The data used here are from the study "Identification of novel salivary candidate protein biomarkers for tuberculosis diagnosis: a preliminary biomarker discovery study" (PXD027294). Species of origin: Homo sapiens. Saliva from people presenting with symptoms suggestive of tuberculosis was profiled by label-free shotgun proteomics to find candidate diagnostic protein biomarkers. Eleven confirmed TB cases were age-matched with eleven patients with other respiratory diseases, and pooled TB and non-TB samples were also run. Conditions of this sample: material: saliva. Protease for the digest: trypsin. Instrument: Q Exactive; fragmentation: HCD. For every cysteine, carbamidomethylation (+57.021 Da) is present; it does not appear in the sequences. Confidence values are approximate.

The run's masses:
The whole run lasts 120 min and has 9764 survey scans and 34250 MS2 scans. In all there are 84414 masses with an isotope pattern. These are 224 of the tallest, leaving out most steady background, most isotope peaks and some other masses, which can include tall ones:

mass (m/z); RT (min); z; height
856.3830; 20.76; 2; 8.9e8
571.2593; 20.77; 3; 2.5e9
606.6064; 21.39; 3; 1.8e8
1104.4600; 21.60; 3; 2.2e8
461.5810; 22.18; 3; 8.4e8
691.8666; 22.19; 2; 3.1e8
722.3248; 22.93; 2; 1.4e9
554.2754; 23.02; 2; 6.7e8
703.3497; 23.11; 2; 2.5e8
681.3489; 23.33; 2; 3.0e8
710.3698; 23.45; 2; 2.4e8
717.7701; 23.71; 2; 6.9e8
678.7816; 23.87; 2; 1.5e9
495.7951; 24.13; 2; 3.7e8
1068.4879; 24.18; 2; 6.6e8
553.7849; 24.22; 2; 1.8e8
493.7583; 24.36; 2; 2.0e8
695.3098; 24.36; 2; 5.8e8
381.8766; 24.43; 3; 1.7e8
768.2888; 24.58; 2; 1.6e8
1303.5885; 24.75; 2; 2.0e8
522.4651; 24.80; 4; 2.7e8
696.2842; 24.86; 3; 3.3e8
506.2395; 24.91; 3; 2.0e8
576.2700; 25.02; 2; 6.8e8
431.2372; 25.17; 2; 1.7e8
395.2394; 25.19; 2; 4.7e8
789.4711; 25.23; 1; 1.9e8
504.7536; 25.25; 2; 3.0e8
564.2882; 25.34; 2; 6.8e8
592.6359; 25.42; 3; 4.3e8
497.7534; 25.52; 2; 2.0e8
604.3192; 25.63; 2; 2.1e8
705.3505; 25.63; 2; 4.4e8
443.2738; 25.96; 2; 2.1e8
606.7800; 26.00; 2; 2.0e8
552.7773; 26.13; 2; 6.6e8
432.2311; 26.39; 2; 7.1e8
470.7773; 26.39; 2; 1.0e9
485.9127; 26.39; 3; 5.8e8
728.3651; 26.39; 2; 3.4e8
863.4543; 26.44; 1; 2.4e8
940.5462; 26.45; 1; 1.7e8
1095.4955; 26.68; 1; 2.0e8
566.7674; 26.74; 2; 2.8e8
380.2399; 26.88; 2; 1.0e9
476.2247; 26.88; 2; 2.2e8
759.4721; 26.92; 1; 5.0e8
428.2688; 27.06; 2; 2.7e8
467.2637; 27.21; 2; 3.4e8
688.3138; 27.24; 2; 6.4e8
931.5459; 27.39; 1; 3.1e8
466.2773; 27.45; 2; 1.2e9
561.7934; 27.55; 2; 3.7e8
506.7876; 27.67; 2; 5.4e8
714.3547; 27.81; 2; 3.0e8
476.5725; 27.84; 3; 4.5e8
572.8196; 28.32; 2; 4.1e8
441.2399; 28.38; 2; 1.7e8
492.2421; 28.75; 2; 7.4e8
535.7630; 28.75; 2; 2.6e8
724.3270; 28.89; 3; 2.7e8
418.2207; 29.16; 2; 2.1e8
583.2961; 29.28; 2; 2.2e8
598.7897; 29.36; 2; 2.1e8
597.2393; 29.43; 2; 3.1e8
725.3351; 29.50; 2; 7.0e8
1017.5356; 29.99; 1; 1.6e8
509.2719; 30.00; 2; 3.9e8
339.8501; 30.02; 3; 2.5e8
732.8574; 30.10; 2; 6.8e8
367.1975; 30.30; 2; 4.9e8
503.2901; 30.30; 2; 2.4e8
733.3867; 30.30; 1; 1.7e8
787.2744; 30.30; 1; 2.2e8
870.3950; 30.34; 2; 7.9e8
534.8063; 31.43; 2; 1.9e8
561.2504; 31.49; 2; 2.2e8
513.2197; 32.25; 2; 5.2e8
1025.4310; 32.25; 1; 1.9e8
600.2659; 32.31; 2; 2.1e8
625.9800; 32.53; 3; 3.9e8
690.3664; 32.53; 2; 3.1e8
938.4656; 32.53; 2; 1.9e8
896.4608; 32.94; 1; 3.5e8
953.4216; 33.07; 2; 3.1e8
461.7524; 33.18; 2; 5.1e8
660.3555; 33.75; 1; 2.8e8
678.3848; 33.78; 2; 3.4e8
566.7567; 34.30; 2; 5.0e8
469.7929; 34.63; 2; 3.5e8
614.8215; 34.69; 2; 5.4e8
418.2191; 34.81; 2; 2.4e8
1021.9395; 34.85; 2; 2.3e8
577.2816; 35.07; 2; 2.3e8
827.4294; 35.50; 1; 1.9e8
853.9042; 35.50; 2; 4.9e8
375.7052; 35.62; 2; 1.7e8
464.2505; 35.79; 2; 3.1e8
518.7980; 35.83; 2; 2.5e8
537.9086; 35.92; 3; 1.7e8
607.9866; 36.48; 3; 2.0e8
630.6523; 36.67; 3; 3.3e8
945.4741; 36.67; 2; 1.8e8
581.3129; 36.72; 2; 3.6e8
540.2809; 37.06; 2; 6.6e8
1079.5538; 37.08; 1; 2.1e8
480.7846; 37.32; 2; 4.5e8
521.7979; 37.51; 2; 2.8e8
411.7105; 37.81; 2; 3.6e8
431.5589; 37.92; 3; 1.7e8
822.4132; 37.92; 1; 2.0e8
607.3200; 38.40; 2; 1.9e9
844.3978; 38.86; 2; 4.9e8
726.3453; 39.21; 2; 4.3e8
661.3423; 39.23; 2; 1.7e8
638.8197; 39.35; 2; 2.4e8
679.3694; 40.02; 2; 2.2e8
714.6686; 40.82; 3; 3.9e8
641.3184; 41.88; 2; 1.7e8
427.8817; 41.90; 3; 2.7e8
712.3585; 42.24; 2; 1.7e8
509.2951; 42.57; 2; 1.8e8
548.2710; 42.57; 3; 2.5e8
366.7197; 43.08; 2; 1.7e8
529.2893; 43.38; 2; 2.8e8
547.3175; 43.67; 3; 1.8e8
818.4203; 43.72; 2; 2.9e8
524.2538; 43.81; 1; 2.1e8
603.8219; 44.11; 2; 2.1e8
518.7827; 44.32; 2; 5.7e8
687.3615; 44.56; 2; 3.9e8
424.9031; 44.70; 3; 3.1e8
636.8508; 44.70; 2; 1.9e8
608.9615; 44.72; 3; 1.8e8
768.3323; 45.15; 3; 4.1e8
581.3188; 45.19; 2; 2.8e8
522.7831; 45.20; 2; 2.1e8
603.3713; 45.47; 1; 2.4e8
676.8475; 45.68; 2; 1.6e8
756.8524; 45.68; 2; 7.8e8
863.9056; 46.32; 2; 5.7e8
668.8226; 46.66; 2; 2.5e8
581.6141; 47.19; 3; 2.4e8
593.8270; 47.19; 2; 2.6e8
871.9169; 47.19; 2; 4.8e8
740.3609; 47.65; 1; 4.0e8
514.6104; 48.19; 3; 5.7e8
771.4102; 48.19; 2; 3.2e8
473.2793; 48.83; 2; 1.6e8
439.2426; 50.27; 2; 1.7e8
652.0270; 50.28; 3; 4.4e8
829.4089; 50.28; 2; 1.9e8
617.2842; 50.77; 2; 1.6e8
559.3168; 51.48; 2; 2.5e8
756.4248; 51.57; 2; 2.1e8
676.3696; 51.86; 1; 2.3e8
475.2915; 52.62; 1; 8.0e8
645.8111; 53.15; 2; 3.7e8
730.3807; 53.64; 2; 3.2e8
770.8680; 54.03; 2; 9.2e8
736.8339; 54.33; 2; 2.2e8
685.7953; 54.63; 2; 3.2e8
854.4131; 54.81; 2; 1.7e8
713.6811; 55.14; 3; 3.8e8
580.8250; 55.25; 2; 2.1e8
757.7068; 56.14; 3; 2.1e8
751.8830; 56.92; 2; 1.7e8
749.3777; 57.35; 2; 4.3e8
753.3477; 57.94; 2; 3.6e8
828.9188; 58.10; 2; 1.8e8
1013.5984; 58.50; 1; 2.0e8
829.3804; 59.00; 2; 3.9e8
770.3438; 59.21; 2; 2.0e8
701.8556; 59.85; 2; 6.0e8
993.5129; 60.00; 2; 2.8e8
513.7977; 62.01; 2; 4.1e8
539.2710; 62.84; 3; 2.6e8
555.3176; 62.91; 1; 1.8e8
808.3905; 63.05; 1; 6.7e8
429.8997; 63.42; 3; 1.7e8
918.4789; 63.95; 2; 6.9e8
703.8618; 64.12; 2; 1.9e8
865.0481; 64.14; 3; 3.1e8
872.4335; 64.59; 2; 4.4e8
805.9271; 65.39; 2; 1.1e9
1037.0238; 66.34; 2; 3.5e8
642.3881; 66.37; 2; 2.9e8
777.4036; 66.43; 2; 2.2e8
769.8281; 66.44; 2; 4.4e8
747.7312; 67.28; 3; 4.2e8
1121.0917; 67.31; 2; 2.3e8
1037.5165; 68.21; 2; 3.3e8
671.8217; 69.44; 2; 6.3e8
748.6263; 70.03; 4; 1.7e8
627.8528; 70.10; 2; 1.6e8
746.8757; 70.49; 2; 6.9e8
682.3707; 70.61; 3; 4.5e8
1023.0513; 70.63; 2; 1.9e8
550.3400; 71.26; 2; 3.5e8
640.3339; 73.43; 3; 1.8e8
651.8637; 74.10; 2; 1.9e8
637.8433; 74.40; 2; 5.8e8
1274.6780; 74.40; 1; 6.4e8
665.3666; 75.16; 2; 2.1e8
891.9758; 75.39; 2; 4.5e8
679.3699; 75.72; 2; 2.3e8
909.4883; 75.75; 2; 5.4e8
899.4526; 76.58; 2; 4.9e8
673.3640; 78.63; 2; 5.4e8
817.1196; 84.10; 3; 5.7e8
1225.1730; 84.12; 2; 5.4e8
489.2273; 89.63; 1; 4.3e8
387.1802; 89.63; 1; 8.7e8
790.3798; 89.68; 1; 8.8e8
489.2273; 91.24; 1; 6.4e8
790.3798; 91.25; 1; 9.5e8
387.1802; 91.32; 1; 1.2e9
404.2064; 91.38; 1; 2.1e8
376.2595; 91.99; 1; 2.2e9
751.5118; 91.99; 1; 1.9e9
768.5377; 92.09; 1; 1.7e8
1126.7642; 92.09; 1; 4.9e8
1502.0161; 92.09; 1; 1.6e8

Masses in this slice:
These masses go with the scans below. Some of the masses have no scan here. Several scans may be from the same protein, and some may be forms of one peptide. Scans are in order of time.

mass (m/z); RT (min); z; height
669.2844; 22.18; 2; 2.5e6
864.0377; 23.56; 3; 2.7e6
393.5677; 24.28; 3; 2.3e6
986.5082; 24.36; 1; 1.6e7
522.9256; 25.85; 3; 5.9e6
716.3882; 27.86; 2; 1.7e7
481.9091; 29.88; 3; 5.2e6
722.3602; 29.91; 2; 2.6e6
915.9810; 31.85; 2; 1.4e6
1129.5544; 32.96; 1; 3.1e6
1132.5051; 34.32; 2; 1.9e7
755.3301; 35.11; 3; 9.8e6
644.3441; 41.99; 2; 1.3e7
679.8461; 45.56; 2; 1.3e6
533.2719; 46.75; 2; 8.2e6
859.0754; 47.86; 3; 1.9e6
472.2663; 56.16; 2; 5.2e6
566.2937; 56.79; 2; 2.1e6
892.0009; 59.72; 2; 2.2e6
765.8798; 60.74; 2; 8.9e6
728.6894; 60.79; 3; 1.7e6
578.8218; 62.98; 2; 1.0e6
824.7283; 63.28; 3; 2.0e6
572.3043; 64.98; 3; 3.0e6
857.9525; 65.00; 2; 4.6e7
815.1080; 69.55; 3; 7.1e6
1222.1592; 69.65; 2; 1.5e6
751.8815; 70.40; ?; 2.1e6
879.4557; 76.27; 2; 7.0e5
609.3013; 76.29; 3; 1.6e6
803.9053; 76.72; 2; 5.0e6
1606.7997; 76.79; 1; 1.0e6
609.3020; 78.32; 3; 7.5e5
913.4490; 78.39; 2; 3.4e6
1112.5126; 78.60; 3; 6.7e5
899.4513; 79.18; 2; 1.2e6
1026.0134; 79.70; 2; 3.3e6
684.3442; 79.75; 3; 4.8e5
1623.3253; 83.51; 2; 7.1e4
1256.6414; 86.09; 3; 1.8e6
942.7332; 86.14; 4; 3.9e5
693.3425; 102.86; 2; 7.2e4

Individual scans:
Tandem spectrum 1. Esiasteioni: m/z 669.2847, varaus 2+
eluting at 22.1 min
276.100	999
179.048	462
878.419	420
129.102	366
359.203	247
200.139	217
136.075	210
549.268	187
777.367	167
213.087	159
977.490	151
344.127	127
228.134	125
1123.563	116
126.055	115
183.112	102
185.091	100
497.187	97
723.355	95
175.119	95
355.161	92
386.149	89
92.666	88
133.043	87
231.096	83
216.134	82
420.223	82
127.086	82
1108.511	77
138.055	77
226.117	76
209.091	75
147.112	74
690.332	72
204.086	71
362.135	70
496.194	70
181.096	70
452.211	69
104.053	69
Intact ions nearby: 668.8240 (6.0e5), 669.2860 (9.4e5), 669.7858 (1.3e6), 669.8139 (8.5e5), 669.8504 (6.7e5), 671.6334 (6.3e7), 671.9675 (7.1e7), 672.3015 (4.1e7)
Fragment assignments:
  179.048 y1
  276.100 y2
  226.117 b2
  386.149 b3
  209.091 b2-NH3
  496.194 b4-H2O
  497.187 b4-NH3
  355.161 internal-PQE
  420.223 internal-QPPP
  452.211 internal-PPQE
  549.268 internal-PPPQE
  133.043 imm(C(cam))
Proposed peptide: QPCQPPPQEPC
ID confidence: 60%
Other possibilities: none of these, 40%

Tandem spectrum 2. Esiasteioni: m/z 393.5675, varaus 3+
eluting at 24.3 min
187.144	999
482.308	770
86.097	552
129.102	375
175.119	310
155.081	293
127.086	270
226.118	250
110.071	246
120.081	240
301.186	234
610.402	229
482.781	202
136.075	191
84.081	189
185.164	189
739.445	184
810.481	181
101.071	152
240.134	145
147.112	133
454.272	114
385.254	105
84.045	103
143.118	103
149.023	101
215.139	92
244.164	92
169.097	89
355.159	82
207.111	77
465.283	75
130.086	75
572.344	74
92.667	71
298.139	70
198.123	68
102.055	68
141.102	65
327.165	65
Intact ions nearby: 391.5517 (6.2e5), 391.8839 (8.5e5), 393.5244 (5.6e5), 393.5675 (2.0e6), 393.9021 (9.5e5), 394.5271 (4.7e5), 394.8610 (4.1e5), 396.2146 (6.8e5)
Fragment assignments:
  175.119 y1
  385.254 y3
  482.308 y4
  610.402 y5
  739.445 y6
  810.481 y7
  454.272 y8++
  482.781 y9++
  215.139 b2
  465.283 y4-NH3
  187.144 a2
  244.164 a3
  127.086 internal-GP-CO
  141.102 internal-PA-CO
  155.081 internal-GP
  169.097 internal-PA
  226.118 internal-GPA
  298.139 internal-PAE
  355.159 internal-GPAE
  84.045 imm(E-H2O)
  84.081 imm(K-NH3)
  86.097 imm(L/I)
  102.055 imm(E)
Proposed peptide: TLGPAEKPPLR
ID confidence: 99%

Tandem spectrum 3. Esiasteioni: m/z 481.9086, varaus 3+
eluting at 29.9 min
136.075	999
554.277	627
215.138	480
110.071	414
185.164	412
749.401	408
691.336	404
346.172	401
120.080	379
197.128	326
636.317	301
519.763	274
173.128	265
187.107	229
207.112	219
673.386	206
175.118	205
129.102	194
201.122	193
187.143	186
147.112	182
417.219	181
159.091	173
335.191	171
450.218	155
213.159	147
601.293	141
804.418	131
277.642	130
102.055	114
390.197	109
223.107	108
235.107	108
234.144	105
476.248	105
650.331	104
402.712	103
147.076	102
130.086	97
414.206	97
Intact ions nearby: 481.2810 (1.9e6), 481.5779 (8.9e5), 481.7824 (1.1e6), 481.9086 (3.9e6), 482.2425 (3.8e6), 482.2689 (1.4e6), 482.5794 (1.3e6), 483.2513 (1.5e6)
Fragment assignments:
  175.118 y1
  417.219 y3
  554.277 y4
  277.642 y4++
  691.336 y5
  346.172 y5++
  804.418 y6
  402.712 y6++
  476.248 y7++
  519.763 y8++
  601.293 y9++
  102.055 a1
  215.138 a2
  207.112 internal-SF-CO
  235.107 internal-SF
  110.071 imm(H)
  120.080 imm(F)
  136.075 imm(Y)
Proposed peptide: ELYSFLHHQNR
ID confidence: 99%

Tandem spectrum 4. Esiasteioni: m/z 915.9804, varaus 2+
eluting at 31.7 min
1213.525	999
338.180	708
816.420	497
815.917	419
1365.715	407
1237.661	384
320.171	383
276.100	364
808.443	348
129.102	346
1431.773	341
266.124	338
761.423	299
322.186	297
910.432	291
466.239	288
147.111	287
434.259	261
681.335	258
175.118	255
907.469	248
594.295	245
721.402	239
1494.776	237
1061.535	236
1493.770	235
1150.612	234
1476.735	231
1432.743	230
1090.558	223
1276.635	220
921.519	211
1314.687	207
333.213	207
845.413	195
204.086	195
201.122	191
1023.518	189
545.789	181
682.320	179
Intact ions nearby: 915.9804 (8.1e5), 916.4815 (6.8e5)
Fragment assignments:
  147.111 y1
  333.213 y3
  434.259 y4
  721.402 y7
  808.443 y8
  921.519 y9
  1150.612 y11
  1237.661 y12
  1365.715 y13
  1493.770 y14
  815.917 y15++
  201.122 b2
  338.180 b3
  466.239 b4
  594.295 b5
  681.335 b6
  910.432 b8
  1023.518 b9
  129.102 y1-H2O
  1476.735 y14-NH3
  320.171 b3-H2O
  907.469 parent-NH3++
  266.124 internal-HQ
  816.420 y15++ iso1
  1494.776 y14 iso1
Proposed peptide: SLHQQSTQLSSSLTSVK
ID confidence: 99%

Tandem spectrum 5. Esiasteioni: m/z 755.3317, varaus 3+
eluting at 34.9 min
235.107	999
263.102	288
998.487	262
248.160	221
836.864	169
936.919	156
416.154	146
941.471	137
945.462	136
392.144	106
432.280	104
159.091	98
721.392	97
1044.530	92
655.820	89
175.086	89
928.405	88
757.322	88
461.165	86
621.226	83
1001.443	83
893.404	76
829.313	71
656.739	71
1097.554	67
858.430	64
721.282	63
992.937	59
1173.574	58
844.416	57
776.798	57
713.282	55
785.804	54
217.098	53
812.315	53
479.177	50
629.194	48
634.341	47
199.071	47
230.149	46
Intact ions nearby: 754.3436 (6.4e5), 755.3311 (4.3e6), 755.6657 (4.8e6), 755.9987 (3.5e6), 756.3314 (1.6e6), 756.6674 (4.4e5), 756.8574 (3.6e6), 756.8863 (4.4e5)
Fragment assignments:
  248.160 y2
  432.280 y4
  634.341 y6
  858.430 y8
  945.462 y9
  1044.530 y10
  1173.574 y11
  655.820 y12++
  836.864 y15++
  893.404 y16++
  936.919 y17++
  1001.443 y18++
  263.102 b2
  392.144 b3
  479.177 b4
  230.149 y2-H2O
  928.405 y17-NH3++
  992.937 y18-NH3++
  461.165 b4-H2O
  235.107 a2
Proposed peptide: DFESLCSDHEVSHSSDAITK
ID confidence: 99%

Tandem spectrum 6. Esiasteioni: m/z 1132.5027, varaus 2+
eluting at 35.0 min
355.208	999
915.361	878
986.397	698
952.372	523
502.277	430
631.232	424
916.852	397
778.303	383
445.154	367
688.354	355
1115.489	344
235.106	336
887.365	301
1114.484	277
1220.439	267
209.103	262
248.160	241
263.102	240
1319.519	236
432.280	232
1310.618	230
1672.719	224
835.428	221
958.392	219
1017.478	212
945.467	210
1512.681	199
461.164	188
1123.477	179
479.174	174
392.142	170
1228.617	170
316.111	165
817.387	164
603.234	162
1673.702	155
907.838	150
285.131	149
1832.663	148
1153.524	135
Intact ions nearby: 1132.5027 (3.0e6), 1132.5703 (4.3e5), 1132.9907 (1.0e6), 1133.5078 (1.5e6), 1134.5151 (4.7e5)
Same neutral mass as scan 5, at another charge and at about the same time. The peaks in common include scan 5's b2, b3, b4, y2, y4 and y9.
Fragment assignments:
  248.160 y2
  432.280 y4
  945.467 y9
  1310.618 y12
  1512.681 y14
  1672.719 y15
  263.102 b2
  392.142 b3
  479.174 b4
  1220.439 b10
  1319.519 b11
  916.852 b16++
  952.372 b17++
  461.164 b4-H2O
  907.838 b16-H2O++
  235.106 a2
  1123.477 parent-H2O++
Proposed peptide: DFESLCSDHEVSHSSDAITK
ID confidence: 90%

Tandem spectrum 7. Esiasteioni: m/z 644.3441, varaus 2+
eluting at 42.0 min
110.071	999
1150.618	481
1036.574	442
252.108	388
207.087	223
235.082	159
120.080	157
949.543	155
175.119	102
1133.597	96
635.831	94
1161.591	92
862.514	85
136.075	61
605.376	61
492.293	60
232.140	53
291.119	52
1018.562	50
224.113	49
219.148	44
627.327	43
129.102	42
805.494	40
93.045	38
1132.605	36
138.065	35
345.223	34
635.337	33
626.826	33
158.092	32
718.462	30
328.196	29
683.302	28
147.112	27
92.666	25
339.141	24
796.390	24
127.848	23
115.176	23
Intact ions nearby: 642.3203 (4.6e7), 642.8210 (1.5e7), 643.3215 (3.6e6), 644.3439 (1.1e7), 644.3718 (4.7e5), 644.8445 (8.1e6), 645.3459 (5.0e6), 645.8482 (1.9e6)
Fragment assignments:
  175.119 y1
  232.140 y2
  345.223 y3
  492.293 y4
  605.376 y5
  718.462 y6
  805.494 y7
  862.514 y8
  949.543 y9
  1036.574 y10
  1150.618 y11
  252.108 b2
  339.141 b3
  683.302 b7
  796.390 b8
  158.092 y1-NH3
  328.196 y3-NH3
  1018.562 y10-H2O
  1132.605 y11-H2O
  1133.597 y11-NH3
  235.082 b2-NH3
  224.113 a2
  635.337 parent-H2O++
  635.831 parent-NH3++
  110.071 imm(H)
  120.080 imm(F)
Proposed peptide: HNSSGSILFLGR
ID confidence: 99%

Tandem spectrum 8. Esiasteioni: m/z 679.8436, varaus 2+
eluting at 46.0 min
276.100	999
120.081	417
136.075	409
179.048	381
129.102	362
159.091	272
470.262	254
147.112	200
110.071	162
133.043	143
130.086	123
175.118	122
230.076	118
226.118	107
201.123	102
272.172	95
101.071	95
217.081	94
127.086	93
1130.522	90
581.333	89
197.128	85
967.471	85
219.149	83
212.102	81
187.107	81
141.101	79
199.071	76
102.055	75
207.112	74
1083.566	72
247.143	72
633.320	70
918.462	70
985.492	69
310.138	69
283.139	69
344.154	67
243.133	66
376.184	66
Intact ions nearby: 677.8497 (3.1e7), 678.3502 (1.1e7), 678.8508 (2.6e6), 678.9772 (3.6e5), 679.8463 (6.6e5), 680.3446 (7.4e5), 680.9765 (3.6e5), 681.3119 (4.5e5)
Fragment assignments:
  179.048 y1
  276.100 y2
  1083.566 b10
  133.043 imm(C(cam))
Proposed peptide: KPVVDCVVSVPC
ID confidence: 35%
Other possibilities: none of these, 65%

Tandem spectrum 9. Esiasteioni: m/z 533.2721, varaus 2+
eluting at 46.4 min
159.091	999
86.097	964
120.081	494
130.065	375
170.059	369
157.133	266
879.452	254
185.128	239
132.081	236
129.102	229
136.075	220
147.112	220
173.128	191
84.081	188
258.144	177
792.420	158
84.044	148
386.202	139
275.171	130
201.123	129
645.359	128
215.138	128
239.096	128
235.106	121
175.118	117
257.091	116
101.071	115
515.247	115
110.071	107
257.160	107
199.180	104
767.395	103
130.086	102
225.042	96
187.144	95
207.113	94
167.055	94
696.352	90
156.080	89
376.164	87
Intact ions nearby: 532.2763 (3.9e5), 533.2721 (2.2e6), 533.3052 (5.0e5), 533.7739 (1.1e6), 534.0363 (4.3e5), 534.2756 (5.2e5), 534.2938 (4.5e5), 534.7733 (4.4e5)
Fragment assignments:
  147.112 y1
  275.171 y2
  645.359 y5
  792.420 y6
  879.452 y7
  129.102 y1-H2O
  130.086 y1-NH3
  257.160 y2-H2O
  258.144 y2-NH3
  386.202 y3-H2O
  515.247 y4-NH3
  207.113 internal-SF-CO
  235.106 internal-SF
  84.044 imm(E-H2O)
  84.081 imm(K-NH3)
  86.097 imm(L/I)
  101.071 imm(Q)
  120.081 imm(F)
  159.091 imm(W)
Proposed peptide: WSFLQEQK
ID confidence: 99%

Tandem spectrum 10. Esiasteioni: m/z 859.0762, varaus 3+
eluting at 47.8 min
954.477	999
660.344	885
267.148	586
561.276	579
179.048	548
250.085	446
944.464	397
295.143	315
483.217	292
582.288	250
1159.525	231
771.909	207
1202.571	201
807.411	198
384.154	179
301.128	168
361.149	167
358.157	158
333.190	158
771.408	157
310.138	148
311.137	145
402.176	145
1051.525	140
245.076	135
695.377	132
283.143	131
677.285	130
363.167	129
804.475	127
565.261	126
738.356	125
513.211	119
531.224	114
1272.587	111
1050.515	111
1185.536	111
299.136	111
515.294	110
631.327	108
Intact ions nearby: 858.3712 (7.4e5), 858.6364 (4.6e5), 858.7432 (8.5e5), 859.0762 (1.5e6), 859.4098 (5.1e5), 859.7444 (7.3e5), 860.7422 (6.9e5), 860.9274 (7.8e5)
Fragment assignments:
  1202.571 y10
  245.076 b2
  358.157 b3
  1185.536 y10-NH3
  1272.587 y11-NH3
Proposed peptide: EDIVLNSQNCISPSETRN(+0.98)QVDR
ID confidence: 25%
Other possibilities: EDIVLNSQNCISPSETRNQ(+0.98)VDR, 5%; none of these, 70%

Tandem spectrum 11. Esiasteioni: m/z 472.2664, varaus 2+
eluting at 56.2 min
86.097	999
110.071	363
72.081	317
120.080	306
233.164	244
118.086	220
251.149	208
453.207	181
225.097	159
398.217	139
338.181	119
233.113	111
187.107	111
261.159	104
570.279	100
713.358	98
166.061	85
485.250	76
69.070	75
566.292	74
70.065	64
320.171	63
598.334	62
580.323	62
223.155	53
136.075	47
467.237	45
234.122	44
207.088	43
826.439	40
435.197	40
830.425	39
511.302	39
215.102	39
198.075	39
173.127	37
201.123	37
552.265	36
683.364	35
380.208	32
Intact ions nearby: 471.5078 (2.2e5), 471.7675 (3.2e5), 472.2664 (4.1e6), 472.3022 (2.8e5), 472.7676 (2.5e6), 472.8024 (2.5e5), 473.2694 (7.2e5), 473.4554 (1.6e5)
Fragment assignments:
  118.086 y1
  233.113 y2
  570.279 y5
  683.364 y6
  830.425 y7
  261.159 b2
  511.302 b4
  598.334 b5
  826.439 b7
  215.102 y2-H2O
  580.323 b5-H2O
  233.164 a2
  173.127 internal-SL-CO
  201.123 internal-SL
  207.088 internal-HS-H2O
  223.155 internal-IH-CO
  225.097 internal-HS
  251.149 internal-IH
  320.171 internal-IHS-H2O
  338.181 internal-IHS
  398.217 internal-FIH
  453.207 internal-HSLD
  485.250 internal-FIHS
  72.081 imm(V)
  86.097 imm(L/I)
  110.071 imm(H)
  120.080 imm(F)
Proposed peptide: IFIHSLDV
ID confidence: 99%

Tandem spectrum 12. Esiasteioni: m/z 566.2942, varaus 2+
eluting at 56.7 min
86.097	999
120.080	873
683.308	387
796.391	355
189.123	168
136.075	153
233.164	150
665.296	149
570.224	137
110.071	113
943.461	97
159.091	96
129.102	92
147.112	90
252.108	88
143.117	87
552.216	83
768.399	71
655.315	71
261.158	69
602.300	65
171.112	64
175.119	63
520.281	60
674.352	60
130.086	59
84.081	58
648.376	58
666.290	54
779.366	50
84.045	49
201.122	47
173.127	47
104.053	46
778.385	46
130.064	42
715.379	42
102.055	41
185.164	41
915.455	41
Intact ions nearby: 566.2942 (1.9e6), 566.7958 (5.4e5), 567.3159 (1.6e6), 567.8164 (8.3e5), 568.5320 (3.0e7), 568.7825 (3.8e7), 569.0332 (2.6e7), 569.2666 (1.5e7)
Against scan 7, the neutral mass is about 156.10 Da lighter. The peaks in common include that scan's b2, b7 and b8. Shifted by that mass: scan 7's y3 to 189.123 (y2 here).
Fragment assignments:
  189.123 y2
  252.108 b2
  570.224 b6
  683.308 b7
  796.391 b8
  943.461 b9
  171.112 y2-H2O
  552.216 b6-H2O
  665.296 b7-H2O
  778.385 b8-H2O
  779.366 b8-NH3
  655.315 a7
  768.399 a8
  173.127 internal-SI-CO
  201.122 internal-SI
  233.164 internal-LF-CO
  261.158 internal-LF
  86.097 imm(L/I)
  110.071 imm(H)
  120.080 imm(F)
Proposed peptide: HNSSGSILFLG
ID confidence: 99%

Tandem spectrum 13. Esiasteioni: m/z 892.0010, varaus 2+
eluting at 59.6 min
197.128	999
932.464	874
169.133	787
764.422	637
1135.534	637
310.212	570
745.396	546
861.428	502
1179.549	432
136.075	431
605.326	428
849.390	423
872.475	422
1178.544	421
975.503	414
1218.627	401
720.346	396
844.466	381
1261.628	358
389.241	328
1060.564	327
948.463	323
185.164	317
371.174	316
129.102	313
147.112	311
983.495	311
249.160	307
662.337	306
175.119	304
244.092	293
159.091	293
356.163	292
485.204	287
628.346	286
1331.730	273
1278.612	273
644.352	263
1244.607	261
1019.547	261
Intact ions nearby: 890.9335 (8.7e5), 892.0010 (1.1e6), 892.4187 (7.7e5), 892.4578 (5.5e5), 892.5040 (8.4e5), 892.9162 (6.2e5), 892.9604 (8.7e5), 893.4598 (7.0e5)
Fragment assignments: nothing assigned
Proposed peptide: no reliable match

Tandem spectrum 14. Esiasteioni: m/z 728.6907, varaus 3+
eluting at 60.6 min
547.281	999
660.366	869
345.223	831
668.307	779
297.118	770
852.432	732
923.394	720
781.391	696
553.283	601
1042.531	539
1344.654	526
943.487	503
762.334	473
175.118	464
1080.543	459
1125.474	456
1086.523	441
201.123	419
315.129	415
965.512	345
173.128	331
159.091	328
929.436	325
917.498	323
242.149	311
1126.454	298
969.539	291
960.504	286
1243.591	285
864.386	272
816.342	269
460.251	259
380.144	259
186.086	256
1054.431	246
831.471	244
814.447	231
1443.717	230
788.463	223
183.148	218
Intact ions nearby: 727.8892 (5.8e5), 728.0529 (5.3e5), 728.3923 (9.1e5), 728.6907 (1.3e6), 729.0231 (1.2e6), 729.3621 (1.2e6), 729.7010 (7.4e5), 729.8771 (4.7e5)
Fragment assignments:
  175.118 y1
  345.223 y3
  460.251 y4
  547.281 y5
  660.366 y6
  831.471 y7
  960.504 y8
  923.394 b7
  1054.431 b8
  1125.474 b9
  814.447 y7-NH3
  943.487 y8-NH3
  159.091 imm(W)
Proposed peptide: WLHNEDQMAVEK(+43.01)LSDGIR
ID confidence: 90%

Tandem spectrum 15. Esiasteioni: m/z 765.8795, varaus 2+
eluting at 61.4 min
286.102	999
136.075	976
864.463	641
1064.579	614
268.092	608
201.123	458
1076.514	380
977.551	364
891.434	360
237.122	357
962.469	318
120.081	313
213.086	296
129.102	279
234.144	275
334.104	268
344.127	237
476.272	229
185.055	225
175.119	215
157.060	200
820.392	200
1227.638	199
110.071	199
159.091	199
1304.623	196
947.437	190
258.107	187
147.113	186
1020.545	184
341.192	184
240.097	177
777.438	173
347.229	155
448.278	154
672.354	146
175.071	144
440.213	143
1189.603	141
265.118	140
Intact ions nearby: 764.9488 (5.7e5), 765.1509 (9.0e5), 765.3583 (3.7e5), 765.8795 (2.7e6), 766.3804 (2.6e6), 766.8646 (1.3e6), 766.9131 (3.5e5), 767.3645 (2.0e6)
Fragment assignments:
  147.113 y1
  234.144 y2
  347.229 y3
  448.278 y4
  777.438 y7
  864.463 y8
  977.551 y9
  1064.579 y10
  1227.638 y11
  129.102 y1-H2O
  185.055 b2-H2O
  286.102 b3-H2O
  175.071 a2
  201.123 internal-SL
  237.122 internal-TY-CO
  265.118 internal-TY
  136.075 imm(Y)
Proposed peptide: DSTYSLSS(+27.99)TLTLSK
ID confidence: 35%
Other possibilities: DSTYSLSSTLT(+27.99)LSK, 25%; DSTYSLSST(+27.99)LTLSK, 20%; none of these, 20%
Positional isomers that this scan does not fully resolve.

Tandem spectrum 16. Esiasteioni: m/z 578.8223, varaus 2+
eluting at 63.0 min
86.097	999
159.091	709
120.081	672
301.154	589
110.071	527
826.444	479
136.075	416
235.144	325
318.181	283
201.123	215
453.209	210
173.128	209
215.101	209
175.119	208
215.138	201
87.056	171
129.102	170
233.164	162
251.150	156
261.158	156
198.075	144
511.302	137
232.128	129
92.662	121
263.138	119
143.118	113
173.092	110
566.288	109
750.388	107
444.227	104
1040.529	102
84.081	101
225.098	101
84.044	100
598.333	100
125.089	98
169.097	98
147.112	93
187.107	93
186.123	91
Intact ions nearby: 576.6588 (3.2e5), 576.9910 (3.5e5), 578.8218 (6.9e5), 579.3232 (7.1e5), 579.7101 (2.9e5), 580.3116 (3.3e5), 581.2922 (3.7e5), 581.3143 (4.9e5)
Compared with scan 11, this peptide measures about 213.11 Da heavier. The peaks in common include that scan's b2, b4, b5 and b7.
Fragment assignments:
  232.128 y2
  261.158 b2
  511.302 b4
  598.333 b5
  826.444 b7
  215.101 y2-NH3
  233.164 a2
  453.209 internal-HSLD
  86.097 imm(L/I)
  87.056 imm(N)
  110.071 imm(H)
  120.081 imm(F)
Proposed peptide: IFIHSLDVNV
ID confidence: 99%

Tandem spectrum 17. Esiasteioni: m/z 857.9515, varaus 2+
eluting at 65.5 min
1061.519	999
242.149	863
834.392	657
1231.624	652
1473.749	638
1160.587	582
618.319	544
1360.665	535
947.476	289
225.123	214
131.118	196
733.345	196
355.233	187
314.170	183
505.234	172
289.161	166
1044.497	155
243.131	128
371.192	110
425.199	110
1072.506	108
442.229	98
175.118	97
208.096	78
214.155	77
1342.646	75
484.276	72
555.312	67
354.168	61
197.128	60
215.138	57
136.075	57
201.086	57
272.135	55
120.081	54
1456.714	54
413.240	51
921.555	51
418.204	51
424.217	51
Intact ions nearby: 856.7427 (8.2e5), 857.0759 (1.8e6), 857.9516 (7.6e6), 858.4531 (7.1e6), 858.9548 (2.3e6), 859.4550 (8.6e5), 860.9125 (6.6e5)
Fragment assignments:
  175.118 y1
  289.161 y2
  418.204 y3
  505.234 y4
  618.319 y5
  733.345 y6
  834.392 y7
  947.476 y8
  1061.519 y9
  1160.587 y10
  1231.624 y11
  1360.665 y12
  1473.749 y13
  242.149 b2
  355.233 b3
  484.276 b4
  555.312 b5
  272.135 y2-NH3
  1044.497 y9-NH3
  1342.646 y12-H2O
  1456.714 y13-NH3
  225.123 b2-NH3
  214.155 a2
  197.128 internal-IT-H2O
  201.086 internal-EA
  215.138 internal-IT
  243.131 internal-LE
  314.170 internal-LEA
  371.192 internal-QLE
  413.240 internal-LEAV
  442.229 internal-QLEA
Proposed peptide: LQLEAVNITDLSENR
ID confidence: 99%

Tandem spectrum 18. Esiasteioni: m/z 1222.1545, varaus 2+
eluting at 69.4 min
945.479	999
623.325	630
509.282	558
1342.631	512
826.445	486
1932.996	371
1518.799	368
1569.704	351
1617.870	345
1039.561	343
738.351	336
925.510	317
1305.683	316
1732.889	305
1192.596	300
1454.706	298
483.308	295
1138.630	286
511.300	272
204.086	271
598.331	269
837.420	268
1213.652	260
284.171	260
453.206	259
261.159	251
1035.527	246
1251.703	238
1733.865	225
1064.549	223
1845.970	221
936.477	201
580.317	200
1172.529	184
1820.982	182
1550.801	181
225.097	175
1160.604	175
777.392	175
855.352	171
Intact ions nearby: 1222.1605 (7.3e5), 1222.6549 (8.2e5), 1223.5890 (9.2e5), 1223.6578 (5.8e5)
Against scan 16, this peptide measures about 1286.66 Da heavier. The peaks in common include scan 16's b2, b4, b5 and b7. Moved by the same mass: that scan's y2 to 1518.799 (y13 here).
Fragment assignments:
  284.171 y2
  509.282 y4
  623.325 y5
  738.351 y6
  837.420 y7
  936.477 y8
  1064.549 y9
  1192.596 y10
  1305.683 y11
  1518.799 y13
  1617.870 y14
  1732.889 y15
  1845.970 y16
  1932.996 y17
  1035.527 y18++
  261.159 b2
  511.300 b4
  598.331 b5
  826.445 b7
  925.510 b8
  1039.561 b9
  1138.630 b10
  1251.703 b11
  1820.982 b16
  580.317 b5-H2O
  483.308 a4
  1213.652 parent-NH3++
  225.097 internal-HS
  453.206 internal-HSLD
Proposed peptide: IFIHSLDVNVIQQVVDNPQHK
ID confidence: 99%

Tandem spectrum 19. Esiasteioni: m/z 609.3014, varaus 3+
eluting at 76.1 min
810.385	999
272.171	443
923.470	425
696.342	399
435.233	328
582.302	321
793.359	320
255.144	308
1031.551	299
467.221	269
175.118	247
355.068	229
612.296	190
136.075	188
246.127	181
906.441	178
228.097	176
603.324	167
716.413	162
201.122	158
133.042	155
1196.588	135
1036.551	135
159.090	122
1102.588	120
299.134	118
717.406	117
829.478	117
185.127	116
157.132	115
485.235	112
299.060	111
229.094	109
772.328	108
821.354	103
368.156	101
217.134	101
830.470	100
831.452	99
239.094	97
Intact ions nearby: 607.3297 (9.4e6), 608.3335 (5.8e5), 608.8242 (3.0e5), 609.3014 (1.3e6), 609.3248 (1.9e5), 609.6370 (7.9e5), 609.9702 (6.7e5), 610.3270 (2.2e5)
Fragment assignments:
  175.118 y1
  272.171 y2
  435.233 y3
  582.302 y4
  696.342 y5
  810.385 y6
  923.470 y7
  1036.551 y8
  1196.588 y9
  255.144 y2-NH3
  793.359 y6-NH3
  906.441 y7-NH3
  228.097 b3-H2O
  299.134 b4-H2O
  612.296 b7-H2O
  772.328 b8-H2O
  229.094 internal-NN
  133.042 imm(C(cam))
  136.075 imm(Y)
Proposed peptide: SGTAS(+27.99)VVCLLNNFYPR
ID confidence: 60%
Other possibilities: none of these, 40%

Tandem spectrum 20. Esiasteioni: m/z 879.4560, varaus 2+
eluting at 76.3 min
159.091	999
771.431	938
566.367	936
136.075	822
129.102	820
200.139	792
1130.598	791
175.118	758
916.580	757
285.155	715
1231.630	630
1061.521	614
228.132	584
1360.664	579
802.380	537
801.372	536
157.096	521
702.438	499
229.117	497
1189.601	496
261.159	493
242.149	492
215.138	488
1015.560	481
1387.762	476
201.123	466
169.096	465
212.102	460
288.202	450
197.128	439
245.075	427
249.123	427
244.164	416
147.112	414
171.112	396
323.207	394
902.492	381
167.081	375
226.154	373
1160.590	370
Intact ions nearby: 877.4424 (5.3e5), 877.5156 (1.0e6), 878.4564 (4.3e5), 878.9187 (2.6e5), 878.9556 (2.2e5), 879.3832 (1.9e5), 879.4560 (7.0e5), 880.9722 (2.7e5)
Compared with scan 17, this peptide measures about 43.01 Da heavier. The peaks in common include that scan's y1, y9, y10, y11 and y12. Shifted by that mass: scan 17's b2 to 285.155.
Fragment assignments:
  175.118 y1
  1061.521 y9
  1160.590 y10
  1231.630 y11
  1360.664 y12
  157.096 b1
  285.155 b2
  129.102 a1
Proposed peptide: (+43.01)-LQLEAVNITDLSENR
ID confidence: 85%
Other possibilities: none of these, 15%

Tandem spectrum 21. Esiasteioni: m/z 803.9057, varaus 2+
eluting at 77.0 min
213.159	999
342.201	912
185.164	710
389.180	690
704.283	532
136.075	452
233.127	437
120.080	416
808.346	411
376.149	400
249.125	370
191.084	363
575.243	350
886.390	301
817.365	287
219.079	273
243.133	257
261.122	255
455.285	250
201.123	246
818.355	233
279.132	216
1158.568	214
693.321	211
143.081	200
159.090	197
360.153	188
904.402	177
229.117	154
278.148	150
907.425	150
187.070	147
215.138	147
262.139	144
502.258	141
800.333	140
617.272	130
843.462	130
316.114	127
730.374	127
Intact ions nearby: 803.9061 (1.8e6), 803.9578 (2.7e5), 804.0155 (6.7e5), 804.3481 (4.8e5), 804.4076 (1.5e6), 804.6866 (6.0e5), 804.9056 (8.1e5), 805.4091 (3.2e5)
Fragment assignments:
  249.125 y2
  213.159 b2
  342.201 b3
  455.285 b4
  843.462 b7
  1158.568 b10
  185.164 a2
  316.114 internal-GEE
  389.180 internal-PYQ
  575.243 internal-PYQGE
  704.283 internal-PYQGEE
  136.075 imm(Y)
Proposed peptide: VLELPYQGEELSMV
ID confidence: 90%

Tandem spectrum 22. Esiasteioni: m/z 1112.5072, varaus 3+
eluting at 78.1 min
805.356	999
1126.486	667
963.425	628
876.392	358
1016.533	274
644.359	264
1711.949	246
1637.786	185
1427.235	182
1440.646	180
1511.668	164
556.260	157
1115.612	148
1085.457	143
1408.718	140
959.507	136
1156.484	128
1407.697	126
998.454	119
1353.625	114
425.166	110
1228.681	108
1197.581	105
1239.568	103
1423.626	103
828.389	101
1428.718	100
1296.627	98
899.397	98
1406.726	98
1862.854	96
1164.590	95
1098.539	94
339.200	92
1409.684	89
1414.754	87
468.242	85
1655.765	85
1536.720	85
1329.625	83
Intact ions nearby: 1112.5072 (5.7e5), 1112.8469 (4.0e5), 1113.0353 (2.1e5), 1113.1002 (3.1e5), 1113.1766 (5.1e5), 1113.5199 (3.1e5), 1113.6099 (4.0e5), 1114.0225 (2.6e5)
Fragment assignments:
  805.356 y7
  876.392 y8
  963.425 y9
  1126.486 y10
  1239.568 y11
  1353.625 y12
  1440.646 y13
  556.260 b5
  1511.668 b13
  1423.626 y13-NH3
  425.166 b4-H2O
  339.200 internal-LPQ
  468.242 internal-PQLE
Proposed peptide: ESEPLPQLEEETEEALASNLYSAPTSCQGR
ID confidence: 90%

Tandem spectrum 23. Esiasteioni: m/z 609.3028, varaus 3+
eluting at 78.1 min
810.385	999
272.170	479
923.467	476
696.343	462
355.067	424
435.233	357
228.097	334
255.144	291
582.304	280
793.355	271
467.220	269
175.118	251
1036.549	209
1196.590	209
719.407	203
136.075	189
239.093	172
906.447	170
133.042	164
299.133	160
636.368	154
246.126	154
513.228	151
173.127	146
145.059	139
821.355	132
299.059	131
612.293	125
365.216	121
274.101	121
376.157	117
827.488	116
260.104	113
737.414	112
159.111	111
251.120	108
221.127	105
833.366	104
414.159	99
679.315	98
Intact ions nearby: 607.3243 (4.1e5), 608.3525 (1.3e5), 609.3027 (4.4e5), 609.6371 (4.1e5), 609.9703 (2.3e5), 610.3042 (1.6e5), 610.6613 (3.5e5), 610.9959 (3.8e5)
Fragment assignments:
  175.118 y1
  272.170 y2
  435.233 y3
  582.304 y4
  696.343 y5
  810.385 y6
  923.467 y7
  1036.549 y8
  1196.590 y9
  145.059 b2
  255.144 y2-NH3
  679.315 y5-NH3
  793.355 y6-NH3
  906.447 y7-NH3
  228.097 b3-H2O
  299.133 b4-H2O
  414.159 b5-H2O
  513.228 b6-H2O
  612.293 b7-H2O
  260.104 internal-VC
  376.157 internal-NNF
  133.042 imm(C(cam))
  136.075 imm(Y)
Proposed peptide: SGTAS(+27.99)VVCLLNNFYPR
ID confidence: 85%
Other possibilities: none of these, 15%

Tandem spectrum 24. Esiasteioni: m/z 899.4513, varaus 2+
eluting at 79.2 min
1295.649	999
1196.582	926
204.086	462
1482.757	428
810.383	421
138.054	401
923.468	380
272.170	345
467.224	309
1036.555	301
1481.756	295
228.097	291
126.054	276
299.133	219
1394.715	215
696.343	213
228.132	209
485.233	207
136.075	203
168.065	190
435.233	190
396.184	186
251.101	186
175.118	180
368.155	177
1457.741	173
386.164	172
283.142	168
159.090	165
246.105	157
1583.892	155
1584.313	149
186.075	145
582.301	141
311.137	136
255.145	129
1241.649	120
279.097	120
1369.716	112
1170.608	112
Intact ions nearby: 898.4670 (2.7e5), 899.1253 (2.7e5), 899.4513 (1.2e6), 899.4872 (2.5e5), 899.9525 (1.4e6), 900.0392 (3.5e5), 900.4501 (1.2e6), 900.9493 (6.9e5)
Compared with scan 23, the neutral mass is about 28.00 Da lighter. Shared peaks include scan 23's y2, y3, y4, y5, y6, y7, y8 and y9.
Fragment assignments:
  175.118 y1
  272.170 y2
  435.233 y3
  582.301 y4
  696.343 y5
  810.383 y6
  923.468 y7
  1036.555 y8
  1196.582 y9
  1295.649 y10
  1394.715 y11
  1481.756 y12
  246.105 b3
  255.145 y2-NH3
  228.097 b3-H2O
  299.133 b4-H2O
  386.164 b5-H2O
  485.233 b6-H2O
  228.132 internal-LN
  283.142 internal-FY-CO
  311.137 internal-FY
  136.075 imm(Y)
  1482.757 y12 iso1
Proposed peptide: SGTASVVCLLNNFYPR
ID confidence: 99%

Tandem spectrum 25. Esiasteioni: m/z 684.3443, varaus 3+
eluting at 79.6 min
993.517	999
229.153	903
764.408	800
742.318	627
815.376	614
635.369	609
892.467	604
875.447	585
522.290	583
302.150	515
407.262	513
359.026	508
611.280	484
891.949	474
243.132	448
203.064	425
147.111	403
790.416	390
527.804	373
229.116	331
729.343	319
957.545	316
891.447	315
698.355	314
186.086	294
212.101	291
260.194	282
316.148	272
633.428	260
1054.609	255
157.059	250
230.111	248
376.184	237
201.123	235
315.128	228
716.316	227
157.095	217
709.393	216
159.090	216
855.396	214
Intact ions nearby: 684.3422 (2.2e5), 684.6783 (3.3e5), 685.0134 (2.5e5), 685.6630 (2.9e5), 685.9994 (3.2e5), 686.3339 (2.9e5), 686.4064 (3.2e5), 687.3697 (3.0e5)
Fragment assignments:
  147.111 y1
  260.194 y2
  407.262 y3
  522.290 y4
  635.369 y5
  764.408 y6
  892.467 y7
  993.517 y8
  203.064 b2
  316.148 b3
  729.343 b7
  875.447 y7-NH3
  315.128 internal-EAN
  376.184 internal-IDF
Proposed peptide: SDLEANVDTLTQEIDFLK
ID confidence: 99%

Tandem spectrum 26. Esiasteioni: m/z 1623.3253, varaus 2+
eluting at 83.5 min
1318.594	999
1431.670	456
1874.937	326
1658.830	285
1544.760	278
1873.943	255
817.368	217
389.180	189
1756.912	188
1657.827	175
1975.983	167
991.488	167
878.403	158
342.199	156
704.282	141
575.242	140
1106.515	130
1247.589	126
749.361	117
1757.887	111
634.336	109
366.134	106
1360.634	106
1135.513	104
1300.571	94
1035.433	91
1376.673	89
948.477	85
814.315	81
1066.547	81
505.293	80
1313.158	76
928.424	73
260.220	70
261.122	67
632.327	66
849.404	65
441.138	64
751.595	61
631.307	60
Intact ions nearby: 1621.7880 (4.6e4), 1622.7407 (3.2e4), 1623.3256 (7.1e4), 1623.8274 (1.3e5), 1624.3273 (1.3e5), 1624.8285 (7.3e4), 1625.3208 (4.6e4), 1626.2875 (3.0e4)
Fragment assignments:
  505.293 y5
  634.336 y6
  749.361 y7
  878.403 y8
  991.488 y9
  1106.515 y10
  1318.594 y12
  1431.670 y13
  1544.760 y14
  1657.827 y15
  1756.912 y16
  342.199 b3
  1300.571 y12-H2O
  261.122 internal-PY
  389.180 internal-PYQ
  575.242 internal-PYQGE
  704.282 internal-PYQGEE
  1658.830 y15 iso1
Proposed peptide: VLELPYQGEELSMVILLPDDIEDESTGLK
ID confidence: 90%

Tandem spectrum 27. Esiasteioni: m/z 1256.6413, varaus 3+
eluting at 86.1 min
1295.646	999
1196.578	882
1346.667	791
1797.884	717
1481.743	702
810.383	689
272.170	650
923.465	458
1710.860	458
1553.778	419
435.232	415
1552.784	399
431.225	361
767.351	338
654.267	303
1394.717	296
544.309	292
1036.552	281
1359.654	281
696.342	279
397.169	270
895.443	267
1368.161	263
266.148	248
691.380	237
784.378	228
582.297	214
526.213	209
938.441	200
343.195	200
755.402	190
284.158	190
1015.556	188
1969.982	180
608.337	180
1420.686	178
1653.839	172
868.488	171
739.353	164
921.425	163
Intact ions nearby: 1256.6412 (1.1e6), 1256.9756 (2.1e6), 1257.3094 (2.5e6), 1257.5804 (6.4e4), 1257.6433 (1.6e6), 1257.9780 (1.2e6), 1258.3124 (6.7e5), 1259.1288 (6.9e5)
Relative to scan 24, this peptide measures about 1970.01 Da heavier. Recurring here: that scan's y5, y6, y7, y8, y9, y10, y11 and y12.
Fragment assignments:
  272.170 y2
  435.232 y3
  582.297 y4
  696.342 y5
  810.383 y6
  923.465 y7
  1036.552 y8
  1196.578 y9
  1295.646 y10
  1394.717 y11
  1481.743 y12
  1552.784 y13
  1653.839 y14
  1710.860 y15
  1797.884 y16
  1368.161 y24++
  343.195 b4
  1359.654 y24-NH3++
  608.337 b7-H2O
  755.402 b8-H2O
  868.488 b9-H2O
  1015.556 b10-H2O
  266.148 internal-PSV-H2O
  284.158 internal-PSV
  397.169 internal-PPSD
  431.225 internal-PSVF
  526.213 internal-PPSDE
  544.309 internal-PSVFI
  654.267 internal-PPSDEQ
  691.380 internal-PSVFIF
  1553.778 y13 iso1
Proposed peptide: TVAAPSVFIFPPSDEQLK(+43.01)SGTASVVCLLNNFYPR
ID confidence: 90%

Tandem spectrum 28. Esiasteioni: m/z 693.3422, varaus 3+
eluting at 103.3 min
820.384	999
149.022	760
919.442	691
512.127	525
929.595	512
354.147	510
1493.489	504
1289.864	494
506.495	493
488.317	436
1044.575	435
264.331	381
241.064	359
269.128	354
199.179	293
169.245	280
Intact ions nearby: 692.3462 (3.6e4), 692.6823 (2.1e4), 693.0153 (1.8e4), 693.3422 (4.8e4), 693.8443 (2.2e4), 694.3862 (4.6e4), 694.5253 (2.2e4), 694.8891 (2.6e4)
Fragment assignments: nothing assigned
Proposed peptide: not identified

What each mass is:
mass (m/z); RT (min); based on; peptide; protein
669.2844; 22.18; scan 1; QPCQPPPQEPC (uncertain); SPRR1A (or a close relative), if the peptide is right
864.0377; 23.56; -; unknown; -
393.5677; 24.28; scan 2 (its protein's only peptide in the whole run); TLGPAEKPPLR; RCSD1 (rests on one peptide)
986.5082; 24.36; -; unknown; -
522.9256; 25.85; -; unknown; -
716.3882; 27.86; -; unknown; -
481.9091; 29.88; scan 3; ELYSFLHHQNR; ENDOU
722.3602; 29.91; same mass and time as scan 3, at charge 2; ELYSFLHHQNR; ENDOU
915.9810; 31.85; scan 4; SLHQQSTQLSSSLTSVK; PROM1
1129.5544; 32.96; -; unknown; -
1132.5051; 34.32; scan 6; DFESLCSDHEVSHSSDAITK; ENDOU
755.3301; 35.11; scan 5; DFESLCSDHEVSHSSDAITK; ENDOU
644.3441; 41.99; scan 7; HNSSGSILFLGR; SERPINB1
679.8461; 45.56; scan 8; KPVVDCVVSVPC (only a guess); HSPA4, if the peptide is right
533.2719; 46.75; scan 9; WSFLQEQK; KRT84 (or a close relative), a contaminant
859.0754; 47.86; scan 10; EDIVLNSQNCISPSETRN(+0.98)QVDR (only a guess); ENDOU, if the peptide is right
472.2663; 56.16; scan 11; IFIHSLDV; BPIFA2
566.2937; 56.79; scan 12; HNSSGSILFLG; SERPINB1
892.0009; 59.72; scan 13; unknown; -
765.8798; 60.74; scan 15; DSTYSLSS(+27.99)TLTLSK (site uncertain); Immunoglobulin kappa light chain (P0DOX7) (or a close relative)
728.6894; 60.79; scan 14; WLHNEDQMAVEK(+43.01)LSDGIR; TALDO1
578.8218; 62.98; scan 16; IFIHSLDVNV; BPIFA2
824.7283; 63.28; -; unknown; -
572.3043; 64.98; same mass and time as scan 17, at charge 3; LQLEAVNITDLSENR; IL1RN
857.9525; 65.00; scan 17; LQLEAVNITDLSENR; IL1RN
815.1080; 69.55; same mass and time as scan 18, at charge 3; IFIHSLDVNVIQQVVDNPQHK; BPIFA2
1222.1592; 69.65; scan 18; IFIHSLDVNVIQQVVDNPQHK; BPIFA2
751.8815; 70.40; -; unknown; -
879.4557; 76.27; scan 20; (+43.01)-LQLEAVNITDLSENR; IL1RN
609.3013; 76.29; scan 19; SGTAS(+27.99)VVCLLNNFYPR (uncertain); Immunoglobulin kappa light chain (P0DOX7) (or a close relative), if the peptide is right
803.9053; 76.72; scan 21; VLELPYQGEELSMV; SERPINB1
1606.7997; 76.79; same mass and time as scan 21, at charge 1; VLELPYQGEELSMV; SERPINB1
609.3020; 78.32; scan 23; SGTAS(+27.99)VVCLLNNFYPR; Immunoglobulin kappa light chain (P0DOX7) (or a close relative)
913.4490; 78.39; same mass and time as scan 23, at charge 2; SGTAS(+27.99)VVCLLNNFYPR; Immunoglobulin kappa light chain (P0DOX7) (or a close relative)
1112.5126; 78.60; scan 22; ESEPLPQLEEETEEALASNLYSAPTSCQGR; ENDOU
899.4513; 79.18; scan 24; SGTASVVCLLNNFYPR; Immunoglobulin kappa light chain (P0DOX7) (or a close relative)
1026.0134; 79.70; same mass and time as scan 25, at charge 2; SDLEANVDTLTQEIDFLK; KRT84 (or a close relative), a contaminant
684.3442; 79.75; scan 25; SDLEANVDTLTQEIDFLK; KRT84 (or a close relative), a contaminant
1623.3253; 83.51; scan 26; VLELPYQGEELSMVILLPDDIEDESTGLK; SERPINB1
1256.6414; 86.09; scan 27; TVAAPSVFIFPPSDEQLK(+43.01)SGTASVVCLLNNFYPR; Immunoglobulin kappa light chain (P0DOX7) (or a close relative)
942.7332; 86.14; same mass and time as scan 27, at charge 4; TVAAPSVFIFPPSDEQLK(+43.01)SGTASVVCLLNNFYPR; Immunoglobulin kappa light chain (P0DOX7) (or a close relative)
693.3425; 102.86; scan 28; unknown; -

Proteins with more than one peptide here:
- Scans 3, 5, 6 and 22: 3 peptides of Uridylate-specific endoribonuclease (ENDOU, P21128). These scans cover residues 64-93, 119-138 and 242-252 of its 410 residues. Scan 10 may belong here too.
- Scans 7, 12, 21 and 26: 4 peptides of Leukocyte elastase inhibitor (SERPINB1, P30740). These scans cover residues 216-244 and 364-375 of its 379 residues.
- Scans 9 and 25: 2 peptides of Keratin, type II cuticular Hb4 (KRT84, Q9NSB2), a common contaminant. These scans cover residues 197-204 and 282-299 of its 600 residues.
- Scans 11, 16 and 18: 3 peptides of BPI fold-containing family A member 2 (BPIFA2, Q96DR5). These scans cover residues 222-242 of its 249 residues.
- Scans 15, 23, 24 and 27: 3 peptides of Immunoglobulin kappa light chain (P0DOX7). These scans cover residues 109-142 and 170-183 of its 214 residues. Each could also come from a close relative. Scan 19 may belong here too.